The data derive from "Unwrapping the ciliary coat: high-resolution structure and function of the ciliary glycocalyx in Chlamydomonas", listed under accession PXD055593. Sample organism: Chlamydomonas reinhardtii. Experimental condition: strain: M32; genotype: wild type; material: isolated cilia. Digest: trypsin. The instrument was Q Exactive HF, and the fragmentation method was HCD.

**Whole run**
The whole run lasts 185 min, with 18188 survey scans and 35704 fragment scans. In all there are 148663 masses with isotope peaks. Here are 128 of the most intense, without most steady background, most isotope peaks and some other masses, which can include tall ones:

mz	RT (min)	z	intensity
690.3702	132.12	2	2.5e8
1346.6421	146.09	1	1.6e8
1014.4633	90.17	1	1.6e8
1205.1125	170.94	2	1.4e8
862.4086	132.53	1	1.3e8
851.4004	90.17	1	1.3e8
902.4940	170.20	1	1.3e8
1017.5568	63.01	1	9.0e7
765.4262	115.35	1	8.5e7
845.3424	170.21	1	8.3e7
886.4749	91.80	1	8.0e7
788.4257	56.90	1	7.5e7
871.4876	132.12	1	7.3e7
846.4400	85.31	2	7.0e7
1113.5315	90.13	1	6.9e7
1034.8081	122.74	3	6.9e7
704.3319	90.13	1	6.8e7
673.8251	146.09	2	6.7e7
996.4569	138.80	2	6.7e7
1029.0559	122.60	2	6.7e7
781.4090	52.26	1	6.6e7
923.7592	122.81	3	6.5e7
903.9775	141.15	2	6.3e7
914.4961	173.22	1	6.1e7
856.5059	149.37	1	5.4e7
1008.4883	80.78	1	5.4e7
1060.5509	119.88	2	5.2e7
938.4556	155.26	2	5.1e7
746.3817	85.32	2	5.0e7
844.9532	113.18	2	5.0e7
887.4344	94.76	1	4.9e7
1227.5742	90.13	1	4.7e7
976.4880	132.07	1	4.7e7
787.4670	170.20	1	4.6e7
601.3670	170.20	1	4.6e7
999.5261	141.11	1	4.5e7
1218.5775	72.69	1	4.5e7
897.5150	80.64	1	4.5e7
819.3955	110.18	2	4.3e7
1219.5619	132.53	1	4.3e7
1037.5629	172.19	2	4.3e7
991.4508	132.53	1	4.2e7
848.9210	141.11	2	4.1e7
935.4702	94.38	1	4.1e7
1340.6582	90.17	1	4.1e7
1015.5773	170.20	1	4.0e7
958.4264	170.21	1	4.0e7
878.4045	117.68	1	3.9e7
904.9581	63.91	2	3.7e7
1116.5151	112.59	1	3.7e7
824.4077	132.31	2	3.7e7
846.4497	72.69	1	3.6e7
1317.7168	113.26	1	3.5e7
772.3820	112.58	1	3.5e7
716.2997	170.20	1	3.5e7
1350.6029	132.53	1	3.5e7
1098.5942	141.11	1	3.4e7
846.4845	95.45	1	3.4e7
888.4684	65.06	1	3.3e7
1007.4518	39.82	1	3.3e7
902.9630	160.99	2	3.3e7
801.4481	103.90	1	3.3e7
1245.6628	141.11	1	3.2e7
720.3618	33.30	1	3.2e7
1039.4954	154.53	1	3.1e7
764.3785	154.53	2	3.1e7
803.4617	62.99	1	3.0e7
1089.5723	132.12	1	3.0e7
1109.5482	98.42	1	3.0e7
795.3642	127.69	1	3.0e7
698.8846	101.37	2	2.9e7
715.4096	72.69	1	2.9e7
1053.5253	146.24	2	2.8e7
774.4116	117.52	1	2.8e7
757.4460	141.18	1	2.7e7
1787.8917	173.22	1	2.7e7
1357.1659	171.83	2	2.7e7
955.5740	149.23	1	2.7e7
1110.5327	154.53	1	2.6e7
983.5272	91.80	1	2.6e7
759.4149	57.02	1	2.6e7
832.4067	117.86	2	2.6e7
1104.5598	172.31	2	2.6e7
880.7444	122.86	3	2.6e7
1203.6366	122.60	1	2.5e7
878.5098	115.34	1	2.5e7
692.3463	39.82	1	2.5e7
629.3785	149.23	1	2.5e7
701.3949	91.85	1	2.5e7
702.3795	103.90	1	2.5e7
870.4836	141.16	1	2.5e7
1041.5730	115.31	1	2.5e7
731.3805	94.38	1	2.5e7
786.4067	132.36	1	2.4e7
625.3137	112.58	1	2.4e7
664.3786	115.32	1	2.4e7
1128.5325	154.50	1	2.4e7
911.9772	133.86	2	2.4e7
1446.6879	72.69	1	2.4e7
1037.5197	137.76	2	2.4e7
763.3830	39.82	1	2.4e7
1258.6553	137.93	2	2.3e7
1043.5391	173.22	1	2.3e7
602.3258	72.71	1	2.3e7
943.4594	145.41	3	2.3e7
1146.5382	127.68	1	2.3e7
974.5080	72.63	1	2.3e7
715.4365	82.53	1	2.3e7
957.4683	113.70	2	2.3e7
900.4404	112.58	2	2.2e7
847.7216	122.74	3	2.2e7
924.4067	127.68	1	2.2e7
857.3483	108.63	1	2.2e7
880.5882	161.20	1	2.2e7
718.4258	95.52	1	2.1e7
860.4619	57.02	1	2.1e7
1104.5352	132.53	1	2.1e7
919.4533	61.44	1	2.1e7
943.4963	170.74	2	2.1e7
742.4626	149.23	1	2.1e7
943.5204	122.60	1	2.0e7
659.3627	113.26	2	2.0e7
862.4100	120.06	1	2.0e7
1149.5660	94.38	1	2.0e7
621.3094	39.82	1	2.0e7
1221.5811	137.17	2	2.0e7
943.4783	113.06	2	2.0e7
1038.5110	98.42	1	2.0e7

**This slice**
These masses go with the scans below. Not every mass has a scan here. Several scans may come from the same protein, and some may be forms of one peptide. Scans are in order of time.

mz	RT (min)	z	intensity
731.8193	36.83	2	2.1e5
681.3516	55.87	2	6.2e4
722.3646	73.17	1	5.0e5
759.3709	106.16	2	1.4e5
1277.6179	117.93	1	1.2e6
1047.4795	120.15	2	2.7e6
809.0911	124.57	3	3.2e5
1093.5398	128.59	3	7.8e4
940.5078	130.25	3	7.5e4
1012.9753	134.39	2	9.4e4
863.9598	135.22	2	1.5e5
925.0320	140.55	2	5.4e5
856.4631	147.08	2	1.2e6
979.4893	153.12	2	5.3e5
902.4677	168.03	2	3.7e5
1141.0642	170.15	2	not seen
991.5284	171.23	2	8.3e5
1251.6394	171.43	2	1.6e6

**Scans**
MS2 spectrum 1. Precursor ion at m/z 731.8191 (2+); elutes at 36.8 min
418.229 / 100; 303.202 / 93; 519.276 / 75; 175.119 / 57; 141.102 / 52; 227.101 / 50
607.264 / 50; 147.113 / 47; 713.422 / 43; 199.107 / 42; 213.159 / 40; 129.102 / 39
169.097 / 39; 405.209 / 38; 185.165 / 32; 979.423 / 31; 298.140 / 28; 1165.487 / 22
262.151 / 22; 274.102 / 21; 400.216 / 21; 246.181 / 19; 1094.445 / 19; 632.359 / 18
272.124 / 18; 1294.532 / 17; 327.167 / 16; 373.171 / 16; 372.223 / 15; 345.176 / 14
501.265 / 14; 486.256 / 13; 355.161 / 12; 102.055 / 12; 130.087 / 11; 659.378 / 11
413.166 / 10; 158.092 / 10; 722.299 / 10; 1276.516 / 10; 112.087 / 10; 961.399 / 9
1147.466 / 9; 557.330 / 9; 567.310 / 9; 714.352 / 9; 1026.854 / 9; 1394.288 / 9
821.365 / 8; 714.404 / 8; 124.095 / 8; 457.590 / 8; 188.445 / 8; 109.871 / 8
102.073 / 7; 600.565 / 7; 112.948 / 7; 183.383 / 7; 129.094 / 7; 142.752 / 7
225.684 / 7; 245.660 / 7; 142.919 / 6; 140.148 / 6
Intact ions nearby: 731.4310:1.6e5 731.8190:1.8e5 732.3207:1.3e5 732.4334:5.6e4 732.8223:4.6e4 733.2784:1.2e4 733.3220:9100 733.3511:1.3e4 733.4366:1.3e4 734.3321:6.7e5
Matched peaks: 102.055 (immonium E), 112.087 (immonium R-NH3), 141.102 (a2), 158.092 (y1-NH3), 169.097 (b2), 175.119 (y1), 274.102 (int DGT), 298.140 (b3), 373.171 (int DGTV), 405.209 (y3), 413.166 (int PEAD), 607.264 (y5), 722.299 (y6), 821.365 (y7), 979.423 (y9), 1094.445 (y10), 1147.466 (y11-H2O), 1165.487 (y11), 1276.516 (y12-H2O), 1294.532 (y12)
Candidates, best first: {"APEADGTVDSDTER": "99%"}

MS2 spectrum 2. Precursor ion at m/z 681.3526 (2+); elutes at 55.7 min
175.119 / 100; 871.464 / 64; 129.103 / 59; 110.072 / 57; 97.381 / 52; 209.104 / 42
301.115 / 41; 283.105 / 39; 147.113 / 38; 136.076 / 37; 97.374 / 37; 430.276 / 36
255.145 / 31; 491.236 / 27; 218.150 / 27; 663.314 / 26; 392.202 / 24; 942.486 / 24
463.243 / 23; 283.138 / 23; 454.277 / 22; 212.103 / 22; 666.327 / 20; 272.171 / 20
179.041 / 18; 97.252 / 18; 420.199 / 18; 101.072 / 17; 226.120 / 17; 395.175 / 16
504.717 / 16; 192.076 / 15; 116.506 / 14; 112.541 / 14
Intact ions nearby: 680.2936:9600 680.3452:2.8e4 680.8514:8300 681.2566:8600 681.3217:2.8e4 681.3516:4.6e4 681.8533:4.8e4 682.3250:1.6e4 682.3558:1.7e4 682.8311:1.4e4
Matched peaks: 110.072 (immonium H), 175.119 (y1), 212.103 (b3), 255.145 (a4), 283.138 (b4), 392.202 (a5), 420.199 (b5), 430.276 (y4), 463.243 (y10-NH3^2), 491.236 (b6), 871.464 (y9), 942.486 (y10)
Candidates, best first: {"PGGAHAPSAADALAR": "90%"}

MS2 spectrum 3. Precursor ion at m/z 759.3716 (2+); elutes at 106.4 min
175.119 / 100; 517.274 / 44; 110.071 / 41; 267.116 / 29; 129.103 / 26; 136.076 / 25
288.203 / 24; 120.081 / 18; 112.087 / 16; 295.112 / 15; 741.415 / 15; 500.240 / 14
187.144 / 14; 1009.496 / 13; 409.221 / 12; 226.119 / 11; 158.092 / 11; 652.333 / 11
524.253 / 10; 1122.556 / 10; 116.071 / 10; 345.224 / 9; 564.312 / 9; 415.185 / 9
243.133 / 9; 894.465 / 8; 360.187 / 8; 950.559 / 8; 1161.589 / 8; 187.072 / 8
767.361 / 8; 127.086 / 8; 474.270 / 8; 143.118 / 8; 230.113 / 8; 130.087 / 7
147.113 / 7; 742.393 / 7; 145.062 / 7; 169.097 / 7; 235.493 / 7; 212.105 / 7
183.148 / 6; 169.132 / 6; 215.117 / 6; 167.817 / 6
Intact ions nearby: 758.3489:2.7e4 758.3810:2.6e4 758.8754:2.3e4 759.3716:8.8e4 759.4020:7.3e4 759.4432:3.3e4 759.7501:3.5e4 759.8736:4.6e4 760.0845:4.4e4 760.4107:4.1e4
Matched peaks: 112.087 (immonium R-NH3), 136.076 (immonium Y), 158.092 (y1-NH3), 175.119 (y1), 267.116 (a2), 295.112 (b2), 409.221 (y3), 524.253 (y4), 652.333 (y5), 894.465 (y7), 1009.496 (y8)
Candidates, best first: {"MYTIDEIKDYAR": "99%"}

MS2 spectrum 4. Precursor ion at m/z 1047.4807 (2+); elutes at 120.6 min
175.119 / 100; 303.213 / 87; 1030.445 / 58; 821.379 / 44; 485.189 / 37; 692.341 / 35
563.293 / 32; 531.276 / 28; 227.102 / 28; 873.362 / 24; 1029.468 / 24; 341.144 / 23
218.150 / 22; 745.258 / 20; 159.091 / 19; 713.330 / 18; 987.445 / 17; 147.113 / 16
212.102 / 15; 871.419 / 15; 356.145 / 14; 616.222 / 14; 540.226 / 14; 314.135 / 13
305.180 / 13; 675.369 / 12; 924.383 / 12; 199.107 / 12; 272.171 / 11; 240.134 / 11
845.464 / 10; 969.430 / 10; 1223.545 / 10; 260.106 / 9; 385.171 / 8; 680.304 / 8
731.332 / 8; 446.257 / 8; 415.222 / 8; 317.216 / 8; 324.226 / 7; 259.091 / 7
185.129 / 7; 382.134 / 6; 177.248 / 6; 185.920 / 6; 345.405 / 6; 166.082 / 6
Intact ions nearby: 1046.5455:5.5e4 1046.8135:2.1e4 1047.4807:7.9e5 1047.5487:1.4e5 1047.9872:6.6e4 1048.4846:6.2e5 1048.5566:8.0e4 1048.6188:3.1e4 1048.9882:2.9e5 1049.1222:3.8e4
Matched peaks: 147.113 (y1), 159.091 (immonium W), 185.129 (b2), 218.150 (y2), 305.180 (y3), 531.276 (y5), 731.332 (y13-H2O^2), 871.419 (y8), 924.383 (b8), 1223.545 (b10)
Candidates, best first: {"ALWDEHGDWLPNEPESAK": "90%"}

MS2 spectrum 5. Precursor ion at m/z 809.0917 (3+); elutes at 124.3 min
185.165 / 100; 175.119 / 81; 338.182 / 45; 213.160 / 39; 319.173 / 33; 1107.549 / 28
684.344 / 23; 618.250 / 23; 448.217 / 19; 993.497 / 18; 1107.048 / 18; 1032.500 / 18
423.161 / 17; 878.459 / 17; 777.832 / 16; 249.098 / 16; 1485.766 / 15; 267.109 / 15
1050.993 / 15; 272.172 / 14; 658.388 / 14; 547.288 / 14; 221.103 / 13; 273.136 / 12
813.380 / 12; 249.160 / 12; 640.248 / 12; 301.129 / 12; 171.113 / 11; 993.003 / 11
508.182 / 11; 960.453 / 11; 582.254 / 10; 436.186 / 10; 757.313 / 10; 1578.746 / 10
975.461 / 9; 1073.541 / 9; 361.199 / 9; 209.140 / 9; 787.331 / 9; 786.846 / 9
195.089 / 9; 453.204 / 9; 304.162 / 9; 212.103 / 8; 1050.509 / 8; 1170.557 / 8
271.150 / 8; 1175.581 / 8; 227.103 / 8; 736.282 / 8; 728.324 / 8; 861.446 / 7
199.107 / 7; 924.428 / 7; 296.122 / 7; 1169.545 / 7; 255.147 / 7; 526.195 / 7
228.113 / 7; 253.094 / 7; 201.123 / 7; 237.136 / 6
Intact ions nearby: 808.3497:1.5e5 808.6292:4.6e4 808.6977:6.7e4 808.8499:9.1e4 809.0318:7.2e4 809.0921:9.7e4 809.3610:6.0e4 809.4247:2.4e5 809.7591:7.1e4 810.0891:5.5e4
Matched peaks: 171.113 (int PT-CO), 175.119 (y1), 185.165 (a2), 199.107 (int PT), 209.140 (int HV-CO), 213.160 (b2), 237.136 (int HV), 249.098 (int EH-H2O), 267.109 (int EH), 271.150 (int NR), 319.173 (y3), 448.217 (y4), 547.288 (y5), 684.344 (y6), 813.380 (y7), 878.459 (y15^2), 960.453 (y8), 993.003 (y17^2), 993.497 (y17^2 13C), 1050.509 (y18^2), 1073.541 (y9), 1107.048 (y19^2), 1107.549 (y19^2 13C), 1485.766 (y13)
Candidates, best first: {"IVIDNDNRPTLTLFEHVEGSR": "99%"}

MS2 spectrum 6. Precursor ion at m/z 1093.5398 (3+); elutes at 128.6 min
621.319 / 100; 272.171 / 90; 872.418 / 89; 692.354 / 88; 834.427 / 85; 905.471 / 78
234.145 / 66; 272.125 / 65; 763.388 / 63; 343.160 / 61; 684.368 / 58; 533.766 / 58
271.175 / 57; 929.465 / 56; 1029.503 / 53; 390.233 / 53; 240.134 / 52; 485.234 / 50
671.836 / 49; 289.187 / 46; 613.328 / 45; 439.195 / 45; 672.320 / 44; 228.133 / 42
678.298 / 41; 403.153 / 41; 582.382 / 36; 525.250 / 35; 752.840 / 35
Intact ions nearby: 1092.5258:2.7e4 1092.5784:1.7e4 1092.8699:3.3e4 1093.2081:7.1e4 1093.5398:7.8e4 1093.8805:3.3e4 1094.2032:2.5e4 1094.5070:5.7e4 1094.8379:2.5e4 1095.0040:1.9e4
Matched peaks: 228.133 (int GAV), 271.175 (b3), 272.125 (int AAE), 289.187 (y3), 343.160 (int AAEA), 390.233 (y4), 525.250 (b12-NH3^2), 533.766 (b12^2), 613.328 (b7), 621.319 (y7), 684.368 (b8), 692.354 (y8), 763.388 (y9), 834.427 (y10), 905.471 (y11), 929.465 (b11)
Candidates, best first: {"KAAEAAAASGTHFGAVGMDISDEALAAAAGSSTAAK with an M+2 precursor": "90%"}

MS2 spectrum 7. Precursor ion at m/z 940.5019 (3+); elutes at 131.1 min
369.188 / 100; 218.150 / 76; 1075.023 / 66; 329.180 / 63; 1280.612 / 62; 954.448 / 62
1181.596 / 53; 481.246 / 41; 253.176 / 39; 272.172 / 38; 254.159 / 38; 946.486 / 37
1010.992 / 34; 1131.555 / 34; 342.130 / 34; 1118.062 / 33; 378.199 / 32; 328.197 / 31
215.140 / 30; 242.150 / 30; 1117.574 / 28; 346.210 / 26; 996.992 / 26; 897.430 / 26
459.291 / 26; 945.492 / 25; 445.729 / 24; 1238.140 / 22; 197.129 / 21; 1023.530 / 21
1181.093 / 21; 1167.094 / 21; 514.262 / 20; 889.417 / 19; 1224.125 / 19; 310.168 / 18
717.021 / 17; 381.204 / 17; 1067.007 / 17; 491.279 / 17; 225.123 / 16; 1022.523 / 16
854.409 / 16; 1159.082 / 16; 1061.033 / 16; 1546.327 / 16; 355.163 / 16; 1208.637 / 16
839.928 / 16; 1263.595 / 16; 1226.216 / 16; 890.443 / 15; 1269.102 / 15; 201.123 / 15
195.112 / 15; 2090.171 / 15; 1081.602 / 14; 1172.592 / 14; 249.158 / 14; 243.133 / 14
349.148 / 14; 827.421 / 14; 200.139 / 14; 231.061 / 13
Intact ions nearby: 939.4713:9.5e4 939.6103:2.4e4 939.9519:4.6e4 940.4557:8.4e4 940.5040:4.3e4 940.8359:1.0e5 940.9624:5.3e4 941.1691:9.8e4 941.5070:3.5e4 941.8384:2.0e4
Matched peaks: 200.139 (y2-H2O), 201.123 (y2-NH3), 218.150 (y2), 242.150 (int LQ), 254.159 (b2), 310.168 (b5^2), 328.197 (y3-H2O), 329.180 (y3-NH3), 346.210 (y3), 369.188 (b3), 381.204 (b7^2), 445.729 (b8^2), 459.291 (y4), 481.246 (b9^2), 514.262 (int DLRE), 839.928 (b15^2), 890.443 (b8), 897.430 (b16^2), 954.448 (b17^2), 1010.992 (b18^2), 1075.023 (b19^2), 1131.555 (b20^2), 1172.592 (b21-NH3^2), 1181.093 (b21^2), 1181.596 (b21^2 13C), 1263.595 (b12-NH3), 1280.612 (b12)
Candidates, best first: {"RPDIHAAEAFGDLREDNLQLVIQAK": "99%"}

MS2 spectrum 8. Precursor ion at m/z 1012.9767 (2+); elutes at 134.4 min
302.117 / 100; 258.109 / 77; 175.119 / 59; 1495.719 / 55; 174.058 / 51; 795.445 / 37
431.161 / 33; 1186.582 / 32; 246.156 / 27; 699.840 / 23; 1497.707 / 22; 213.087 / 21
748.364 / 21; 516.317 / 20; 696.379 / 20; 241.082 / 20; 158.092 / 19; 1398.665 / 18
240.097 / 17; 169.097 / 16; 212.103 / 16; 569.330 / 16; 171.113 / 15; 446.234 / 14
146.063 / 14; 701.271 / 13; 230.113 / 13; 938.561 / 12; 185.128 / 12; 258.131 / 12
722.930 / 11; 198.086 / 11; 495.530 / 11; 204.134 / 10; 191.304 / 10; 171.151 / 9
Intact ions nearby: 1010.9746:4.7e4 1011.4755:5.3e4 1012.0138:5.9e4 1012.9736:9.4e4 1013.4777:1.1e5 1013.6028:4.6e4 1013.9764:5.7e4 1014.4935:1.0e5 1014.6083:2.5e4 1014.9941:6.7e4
Matched peaks: 146.063 (a1), 158.092 (y1-NH3), 174.058 (b1), 175.119 (y1), 185.128 (int IA), 213.087 (int PD), 230.113 (int QE-CO), 240.097 (int QE-H2O), 246.156 (y2), 258.109 (int QE), 302.117 (b2), 431.161 (b3), 446.234 (y4), 696.379 (y6), 699.840 (y12^2), 748.364 (y13^2), 795.445 (y7), 1186.582 (y10), 1398.665 (y12), 1495.719 (y13)
Candidates, best first: {"[+42.0106]-MQEVPPDFEDVHIAEAR": "99%"}

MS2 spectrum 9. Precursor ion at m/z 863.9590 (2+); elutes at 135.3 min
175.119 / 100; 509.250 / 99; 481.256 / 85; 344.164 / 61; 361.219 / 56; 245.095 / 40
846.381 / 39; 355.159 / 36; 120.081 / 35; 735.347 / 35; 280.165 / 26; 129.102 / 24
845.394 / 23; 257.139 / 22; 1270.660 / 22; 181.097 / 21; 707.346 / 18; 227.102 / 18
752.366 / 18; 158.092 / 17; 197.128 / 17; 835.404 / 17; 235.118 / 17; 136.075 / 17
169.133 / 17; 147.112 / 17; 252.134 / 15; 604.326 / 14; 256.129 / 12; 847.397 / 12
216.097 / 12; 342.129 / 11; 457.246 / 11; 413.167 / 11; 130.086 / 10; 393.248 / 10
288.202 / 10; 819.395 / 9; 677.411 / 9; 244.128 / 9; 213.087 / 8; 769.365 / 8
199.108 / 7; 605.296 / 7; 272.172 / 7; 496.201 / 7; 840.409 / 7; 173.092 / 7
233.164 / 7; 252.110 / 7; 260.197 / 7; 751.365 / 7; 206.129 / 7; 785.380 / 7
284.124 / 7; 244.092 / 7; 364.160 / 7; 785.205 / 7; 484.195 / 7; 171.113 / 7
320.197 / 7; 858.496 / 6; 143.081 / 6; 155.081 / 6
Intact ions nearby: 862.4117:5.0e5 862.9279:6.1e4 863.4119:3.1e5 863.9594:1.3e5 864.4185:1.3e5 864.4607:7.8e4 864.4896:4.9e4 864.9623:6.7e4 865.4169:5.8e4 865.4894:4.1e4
Matched peaks: 129.102 (y1-H2O), 130.086 (y1-NH3), 147.112 (y1), 181.097 (b2-CH4SO), 245.095 (b2), 280.165 (b3-CH4SO), 344.164 (b3), 393.248 (b4-CH4SO), 457.246 (b4), 858.496 (y10), 1270.660 (y14)
Candidates, best first: {"M[+15.9949]PVIPDEATLAAAAAAAK": "90%"}

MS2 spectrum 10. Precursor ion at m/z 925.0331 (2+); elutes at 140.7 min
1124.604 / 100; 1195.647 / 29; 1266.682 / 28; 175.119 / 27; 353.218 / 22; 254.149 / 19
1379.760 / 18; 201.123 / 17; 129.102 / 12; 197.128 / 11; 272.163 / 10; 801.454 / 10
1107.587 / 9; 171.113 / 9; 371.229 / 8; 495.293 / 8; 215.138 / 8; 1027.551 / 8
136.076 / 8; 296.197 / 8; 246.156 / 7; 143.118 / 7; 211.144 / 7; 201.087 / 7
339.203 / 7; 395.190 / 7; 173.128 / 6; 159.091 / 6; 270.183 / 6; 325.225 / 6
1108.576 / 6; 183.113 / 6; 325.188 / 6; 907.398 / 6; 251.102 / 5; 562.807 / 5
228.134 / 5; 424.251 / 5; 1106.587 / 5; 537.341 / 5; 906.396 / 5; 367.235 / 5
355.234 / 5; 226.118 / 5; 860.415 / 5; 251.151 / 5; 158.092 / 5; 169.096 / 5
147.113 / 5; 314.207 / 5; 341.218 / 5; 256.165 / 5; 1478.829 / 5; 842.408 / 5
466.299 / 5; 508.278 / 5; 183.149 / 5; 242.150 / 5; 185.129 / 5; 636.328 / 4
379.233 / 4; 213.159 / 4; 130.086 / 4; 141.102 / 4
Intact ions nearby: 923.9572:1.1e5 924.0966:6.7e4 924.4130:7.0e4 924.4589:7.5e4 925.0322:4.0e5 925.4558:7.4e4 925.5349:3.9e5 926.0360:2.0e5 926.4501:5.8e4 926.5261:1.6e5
Matched peaks: 129.102 (a2), 141.102 (int AP-CO), 143.118 (int GL-CO), 158.092 (y1-NH3), 169.096 (int AP), 171.113 (int GL), 173.128 (int TV-CO), 175.119 (y1), 183.113 (int TV-H2O), 185.129 (int LA), 197.128 (int LT-H2O), 201.087 (int EA), 201.123 (int TV), 213.159 (int VL), 215.138 (int LT), 242.150 (int LQ), 246.156 (y2), 254.149 (int GLT-H2O), 256.165 (int LAA), 270.183 (b3), 272.163 (int GLT), 296.197 (int LTV-H2O), 314.207 (int LTV), 353.218 (b4-H2O), 355.234 (int VLAA), 371.229 (b4), 395.190 (int APPE), 508.278 (int PPEAL), 562.807 (y11^2), 801.454 (y8), 1027.551 (y10), 1106.587 (y11-H2O), 1107.587 (y11-NH3), 1124.604 (y11), 1195.647 (y12), 1266.682 (y13), 1379.760 (y14), 1478.829 (y15)
Candidates, best first: {"VGLTVLAAPPEALQATAAR": "99%"}

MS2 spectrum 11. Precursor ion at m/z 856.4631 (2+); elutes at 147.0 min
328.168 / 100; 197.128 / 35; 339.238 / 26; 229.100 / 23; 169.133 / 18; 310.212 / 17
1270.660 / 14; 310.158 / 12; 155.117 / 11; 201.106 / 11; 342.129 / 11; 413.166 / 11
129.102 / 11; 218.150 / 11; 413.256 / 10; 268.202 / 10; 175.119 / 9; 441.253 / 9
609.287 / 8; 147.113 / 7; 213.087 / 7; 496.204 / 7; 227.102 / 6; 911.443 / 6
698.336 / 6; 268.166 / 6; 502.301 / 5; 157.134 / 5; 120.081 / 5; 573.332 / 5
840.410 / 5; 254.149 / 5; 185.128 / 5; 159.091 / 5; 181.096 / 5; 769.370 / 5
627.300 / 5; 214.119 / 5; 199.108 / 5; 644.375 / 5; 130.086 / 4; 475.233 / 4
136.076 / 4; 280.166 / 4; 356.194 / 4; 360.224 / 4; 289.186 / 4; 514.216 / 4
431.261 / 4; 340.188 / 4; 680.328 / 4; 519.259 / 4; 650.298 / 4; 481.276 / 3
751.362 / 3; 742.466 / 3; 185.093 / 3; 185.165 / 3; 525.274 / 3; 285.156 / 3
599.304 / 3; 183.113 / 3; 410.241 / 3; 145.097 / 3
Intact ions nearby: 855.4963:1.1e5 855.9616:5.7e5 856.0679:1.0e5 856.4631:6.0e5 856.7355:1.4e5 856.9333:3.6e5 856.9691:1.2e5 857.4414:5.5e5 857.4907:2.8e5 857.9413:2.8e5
Matched peaks: 129.102 (y1-H2O), 130.086 (y1-NH3), 147.113 (y1), 201.106 (a2), 214.119 (int AAA), 218.150 (y2), 229.100 (b2), 285.156 (int AAAA), 289.186 (y3), 310.158 (b3-H2O), 310.212 (int PVI), 328.168 (b3), 342.129 (int PDE), 360.224 (y4), 413.166 (int PDEA), 413.256 (a4), 431.261 (y5), 441.253 (b4), 502.301 (y6), 514.216 (int PDEAT), 573.332 (y7), 627.300 (int PDEATL), 644.375 (y8), 1270.660 (y14)
Candidates, best first: {"MPVIPDEATLAAAAAAAK with an M+1 precursor": "99%"}

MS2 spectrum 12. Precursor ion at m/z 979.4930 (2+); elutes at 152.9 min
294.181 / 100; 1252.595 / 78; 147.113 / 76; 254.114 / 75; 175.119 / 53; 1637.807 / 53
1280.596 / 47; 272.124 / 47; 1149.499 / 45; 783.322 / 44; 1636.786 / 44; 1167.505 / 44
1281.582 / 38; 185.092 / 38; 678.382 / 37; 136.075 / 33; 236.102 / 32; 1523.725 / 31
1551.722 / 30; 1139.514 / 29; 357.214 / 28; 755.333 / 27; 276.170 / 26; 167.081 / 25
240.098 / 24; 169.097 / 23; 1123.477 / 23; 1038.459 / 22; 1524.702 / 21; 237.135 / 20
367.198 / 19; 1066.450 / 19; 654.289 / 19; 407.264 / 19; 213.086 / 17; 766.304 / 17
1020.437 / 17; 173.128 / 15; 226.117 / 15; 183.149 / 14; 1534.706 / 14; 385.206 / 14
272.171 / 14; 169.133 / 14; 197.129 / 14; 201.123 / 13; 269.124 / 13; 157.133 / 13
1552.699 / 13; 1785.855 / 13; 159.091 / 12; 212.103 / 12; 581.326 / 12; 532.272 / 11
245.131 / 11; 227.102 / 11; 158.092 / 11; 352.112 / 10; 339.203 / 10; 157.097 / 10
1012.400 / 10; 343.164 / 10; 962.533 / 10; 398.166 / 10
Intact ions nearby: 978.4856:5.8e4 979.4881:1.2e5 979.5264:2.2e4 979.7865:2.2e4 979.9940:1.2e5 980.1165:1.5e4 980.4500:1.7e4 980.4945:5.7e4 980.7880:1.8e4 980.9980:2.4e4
Matched peaks: 147.113 (y1), 159.091 (immonium W), 212.103 (a2), 240.098 (b2), 254.114 (int PSS-H2O), 272.124 (int PSS), 276.170 (y2-H2O), 294.181 (y2), 352.112 (b3-NH3), 385.206 (int LPSS), 407.264 (y3), 532.272 (int PSSIF), 581.326 (y5), 654.289 (b5), 678.382 (y6), 755.333 (a6), 766.304 (b6-NH3), 783.322 (b6), 1038.459 (a8), 1066.450 (b8), 1139.514 (a9), 1149.499 (b9-H2O), 1167.505 (b9), 1252.595 (a10), 1280.596 (b10), 1534.706 (b13-NH3), 1551.722 (b13)
Candidates, best first: {"[-17.0265]-QQEEREPWTLPSSIFK": "99%"}

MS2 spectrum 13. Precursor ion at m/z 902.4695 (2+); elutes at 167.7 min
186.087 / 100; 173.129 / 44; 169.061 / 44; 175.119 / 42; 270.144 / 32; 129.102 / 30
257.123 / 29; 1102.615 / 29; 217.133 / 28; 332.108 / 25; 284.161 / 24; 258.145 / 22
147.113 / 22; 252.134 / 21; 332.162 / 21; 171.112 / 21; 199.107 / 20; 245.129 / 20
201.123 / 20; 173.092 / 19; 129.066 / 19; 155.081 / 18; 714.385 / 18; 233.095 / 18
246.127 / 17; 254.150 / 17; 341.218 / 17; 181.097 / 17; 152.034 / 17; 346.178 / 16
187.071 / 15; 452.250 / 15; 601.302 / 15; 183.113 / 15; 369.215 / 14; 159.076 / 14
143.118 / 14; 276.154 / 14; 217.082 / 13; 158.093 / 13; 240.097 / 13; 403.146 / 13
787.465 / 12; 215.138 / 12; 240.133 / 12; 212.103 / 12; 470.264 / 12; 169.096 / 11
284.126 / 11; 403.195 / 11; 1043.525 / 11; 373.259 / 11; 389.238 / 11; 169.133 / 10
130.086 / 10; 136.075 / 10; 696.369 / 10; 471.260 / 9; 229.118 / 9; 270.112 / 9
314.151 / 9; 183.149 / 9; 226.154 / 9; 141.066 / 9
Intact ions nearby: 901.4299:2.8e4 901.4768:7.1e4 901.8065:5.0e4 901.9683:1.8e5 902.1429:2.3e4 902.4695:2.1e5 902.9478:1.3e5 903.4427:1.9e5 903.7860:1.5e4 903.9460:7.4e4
Matched peaks: 129.102 (y1-H2O), 130.086 (y1-NH3), 147.113 (y1), 158.093 (a2), 169.061 (b2-NH3), 186.087 (b2), 240.097 (b3-NH3), 252.134 (int PTA-H2O), 257.123 (b3), 258.145 (y2-H2O), 270.144 (int PTA), 276.154 (y2), 314.151 (int VTM-H2O), 332.108 (int TDD), 332.162 (int VTM), 346.178 (int TML), 389.238 (y3), 403.146 (int ATDD), 601.302 (int PTAVTM), 1102.615 (y10)
Candidates, best first: {"GQATDDLPTAVTMLLEK with an M+1 precursor": "85%"}

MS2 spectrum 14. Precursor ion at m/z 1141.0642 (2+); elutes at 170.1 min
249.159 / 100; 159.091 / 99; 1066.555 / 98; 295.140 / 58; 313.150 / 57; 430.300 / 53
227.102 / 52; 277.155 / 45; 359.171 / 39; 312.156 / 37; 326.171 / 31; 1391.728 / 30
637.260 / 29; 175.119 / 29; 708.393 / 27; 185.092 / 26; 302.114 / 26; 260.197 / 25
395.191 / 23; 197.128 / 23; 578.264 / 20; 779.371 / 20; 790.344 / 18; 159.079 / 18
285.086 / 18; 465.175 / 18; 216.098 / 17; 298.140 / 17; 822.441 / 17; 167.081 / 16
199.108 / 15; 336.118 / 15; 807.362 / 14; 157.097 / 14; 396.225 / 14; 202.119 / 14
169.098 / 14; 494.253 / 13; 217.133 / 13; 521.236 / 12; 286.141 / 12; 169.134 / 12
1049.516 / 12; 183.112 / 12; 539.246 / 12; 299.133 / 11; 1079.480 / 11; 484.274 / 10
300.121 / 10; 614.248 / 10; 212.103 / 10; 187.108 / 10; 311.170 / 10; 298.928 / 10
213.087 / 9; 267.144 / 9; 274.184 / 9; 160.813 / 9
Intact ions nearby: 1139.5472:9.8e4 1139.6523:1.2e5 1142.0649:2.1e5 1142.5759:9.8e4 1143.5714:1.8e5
Matched peaks: 159.091 (immonium W), 249.159 (a2), 260.197 (y2), 277.155 (b2), 286.141 (int DGL), 295.140 (int PSQ-H2O), 300.121 (int DPS), 313.150 (int PSQ), 326.171 (int PEV), 336.118 (int YDG), 359.171 (int PFN), 430.300 (y4), 465.175 (int YWD), 539.246 (int PSQPE), 578.264 (b4), 637.260 (int PFNYD), 708.393 (y6), 822.441 (y7), 1049.516 (y9-NH3), 1066.555 (y9), 1391.728 (y12)
Candidates, best first: {"LYWDPSQPEVPFNYDGLLK": "90%"}

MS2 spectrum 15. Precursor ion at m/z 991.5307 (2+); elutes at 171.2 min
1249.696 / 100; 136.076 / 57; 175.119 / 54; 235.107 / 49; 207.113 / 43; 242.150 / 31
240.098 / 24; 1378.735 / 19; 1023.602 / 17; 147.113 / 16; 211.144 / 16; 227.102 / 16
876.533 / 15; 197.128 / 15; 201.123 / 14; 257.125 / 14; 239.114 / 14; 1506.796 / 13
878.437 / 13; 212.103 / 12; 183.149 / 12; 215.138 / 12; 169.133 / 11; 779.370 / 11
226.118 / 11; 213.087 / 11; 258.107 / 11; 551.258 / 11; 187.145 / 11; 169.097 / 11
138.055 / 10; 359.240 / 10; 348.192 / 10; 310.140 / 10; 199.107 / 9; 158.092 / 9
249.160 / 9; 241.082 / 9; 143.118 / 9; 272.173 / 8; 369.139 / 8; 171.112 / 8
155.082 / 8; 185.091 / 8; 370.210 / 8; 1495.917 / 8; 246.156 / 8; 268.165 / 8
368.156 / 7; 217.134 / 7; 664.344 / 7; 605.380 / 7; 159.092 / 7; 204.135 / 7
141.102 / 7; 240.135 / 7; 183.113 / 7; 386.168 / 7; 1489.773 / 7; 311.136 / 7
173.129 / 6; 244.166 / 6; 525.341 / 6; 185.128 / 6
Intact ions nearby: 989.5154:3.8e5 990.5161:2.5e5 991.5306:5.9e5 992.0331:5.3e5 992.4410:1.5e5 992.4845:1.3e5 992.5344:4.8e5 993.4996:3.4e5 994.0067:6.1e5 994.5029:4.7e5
Matched peaks: 136.076 (immonium Y), 158.092 (y1-NH3), 175.119 (y1), 185.128 (int LA), 187.145 (int TL-CO), 197.128 (int TL-H2O), 199.107 (int EP-CO), 207.113 (a2), 215.138 (int TL), 227.102 (int EP), 235.107 (b2), 240.098 (int QE-H2O), 242.150 (int LQ), 246.156 (y2), 257.125 (int QQ), 258.107 (int QE), 348.192 (b3), 359.240 (y3), 368.156 (int QQE-H2O), 370.210 (int LQQ), 386.168 (int QQE), 605.380 (y5), 876.533 (y8), 1023.602 (y9), 1249.696 (y11), 1378.735 (y12), 1489.773 (y13-NH3), 1506.796 (y13)
Candidates, best first: {"AYLQQEPEFGTLFVLAR": "99%"}

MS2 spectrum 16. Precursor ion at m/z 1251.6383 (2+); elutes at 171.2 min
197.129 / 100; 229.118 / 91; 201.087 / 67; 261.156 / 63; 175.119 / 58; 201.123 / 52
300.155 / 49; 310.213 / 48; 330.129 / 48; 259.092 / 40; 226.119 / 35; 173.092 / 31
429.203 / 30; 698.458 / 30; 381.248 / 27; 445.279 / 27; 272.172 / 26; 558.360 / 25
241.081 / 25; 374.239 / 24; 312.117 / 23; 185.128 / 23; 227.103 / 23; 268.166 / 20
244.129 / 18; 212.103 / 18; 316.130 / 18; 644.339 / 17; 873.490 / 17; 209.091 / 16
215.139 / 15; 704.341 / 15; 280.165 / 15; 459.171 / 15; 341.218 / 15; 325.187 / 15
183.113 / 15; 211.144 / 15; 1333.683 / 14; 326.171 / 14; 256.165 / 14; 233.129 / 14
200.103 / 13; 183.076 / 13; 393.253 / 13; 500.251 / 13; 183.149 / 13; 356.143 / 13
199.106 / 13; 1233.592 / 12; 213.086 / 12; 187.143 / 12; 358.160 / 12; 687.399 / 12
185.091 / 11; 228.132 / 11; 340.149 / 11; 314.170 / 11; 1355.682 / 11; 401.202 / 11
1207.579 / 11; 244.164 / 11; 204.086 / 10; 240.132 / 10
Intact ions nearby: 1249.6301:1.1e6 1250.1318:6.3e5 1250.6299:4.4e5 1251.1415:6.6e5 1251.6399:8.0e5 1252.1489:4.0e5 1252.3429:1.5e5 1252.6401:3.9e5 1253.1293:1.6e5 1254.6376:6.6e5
Matched peaks: 201.123 (a2), 229.118 (b2), 244.129 (y2-NH3), 261.156 (y2), 300.155 (b3), 310.213 (int PVL), 312.117 (int EAE-H2O), 314.170 (int ELA), 326.171 (int EPV), 330.129 (int EAE), 356.143 (int EEP), 374.239 (y3), 381.248 (int PVLA), 401.202 (a4), 429.203 (b4), 445.279 (y4), 459.171 (int EAEE), 500.251 (int WELA), 558.360 (y5), 687.399 (y6), 873.490 (y7), 1207.579 (b12-H2O), 1333.683 (y12)
Candidates, best first: {"VEAEEPVLATEGAQGFWELAINK with an M+1 precursor": "90%"}

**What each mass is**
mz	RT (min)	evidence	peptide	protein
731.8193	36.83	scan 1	APEADGTVDSDTER	Flagellar associated protein (A0A2K3D574)
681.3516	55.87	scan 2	PGGAHAPSAADALAR	Flagellar associated protein (A0A2K3D574)
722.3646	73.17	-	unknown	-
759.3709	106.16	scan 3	MYTIDEIKDYAR	Flagellar associated protein (A0A2K3D574)
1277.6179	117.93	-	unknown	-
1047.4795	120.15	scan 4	ALWDEHGDWLPNEPESAK	Flagellar associated protein (A0A2K3D574)
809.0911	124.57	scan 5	IVIDNDNRPTLTLFEHVEGSR	Flagellar associated protein (A0A2K3D574)
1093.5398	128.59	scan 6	KAAEAAAASGTHFGAVGMDISDEALAAAAGSSTAAK with an M+2 precursor	Flagellar associated protein (A0A2K3D574)
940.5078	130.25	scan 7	RPDIHAAEAFGDLREDNLQLVIQAK	Flagellar associated protein (A0A2K3D574)
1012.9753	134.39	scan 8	[+42.0106]-MQEVPPDFEDVHIAEAR	DIC5
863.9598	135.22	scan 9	M[+15.9949]PVIPDEATLAAAAAAAK	Flagellar associated protein (A0A2K3D574)
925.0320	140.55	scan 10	VGLTVLAAPPEALQATAAR	Flagellar associated protein (A0A2K3D574)
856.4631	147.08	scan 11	MPVIPDEATLAAAAAAAK with an M+1 precursor	Flagellar associated protein (A0A2K3D574)
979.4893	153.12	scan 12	[-17.0265]-QQEEREPWTLPSSIFK	Flagellar associated protein (A0A2K3D574)
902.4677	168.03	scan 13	GQATDDLPTAVTMLLEK with an M+1 precursor	Flagellar associated protein (A0A2K3D574)
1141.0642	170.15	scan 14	LYWDPSQPEVPFNYDGLLK	Flagellar associated protein (A0A2K3D574)
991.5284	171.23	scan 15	AYLQQEPEFGTLFVLAR	Flagellar associated protein (A0A2K3D574)
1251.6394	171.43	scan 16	VEAEEPVLATEGAQGFWELAINK with an M+1 precursor	Flagellar associated protein (A0A2K3D574)

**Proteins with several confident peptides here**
- Scans 1, 2, 3, 4, 5, 6, 7, 9, 10, 11, 12, 13, 14, 15 and 16: 14 peptides of Flagellar associated protein (CHLRE_12g536600v5, A0A2K3D574). These scans cover residues 164-186, 251-268, 331-347, 1032-1045, 1355-1369, 1635-1652, 1855-1909, 1934-1954, 2047-2071, 2089-2104, 2265-2281, 2373-2384 and 2491-2509 of its 2520 residues.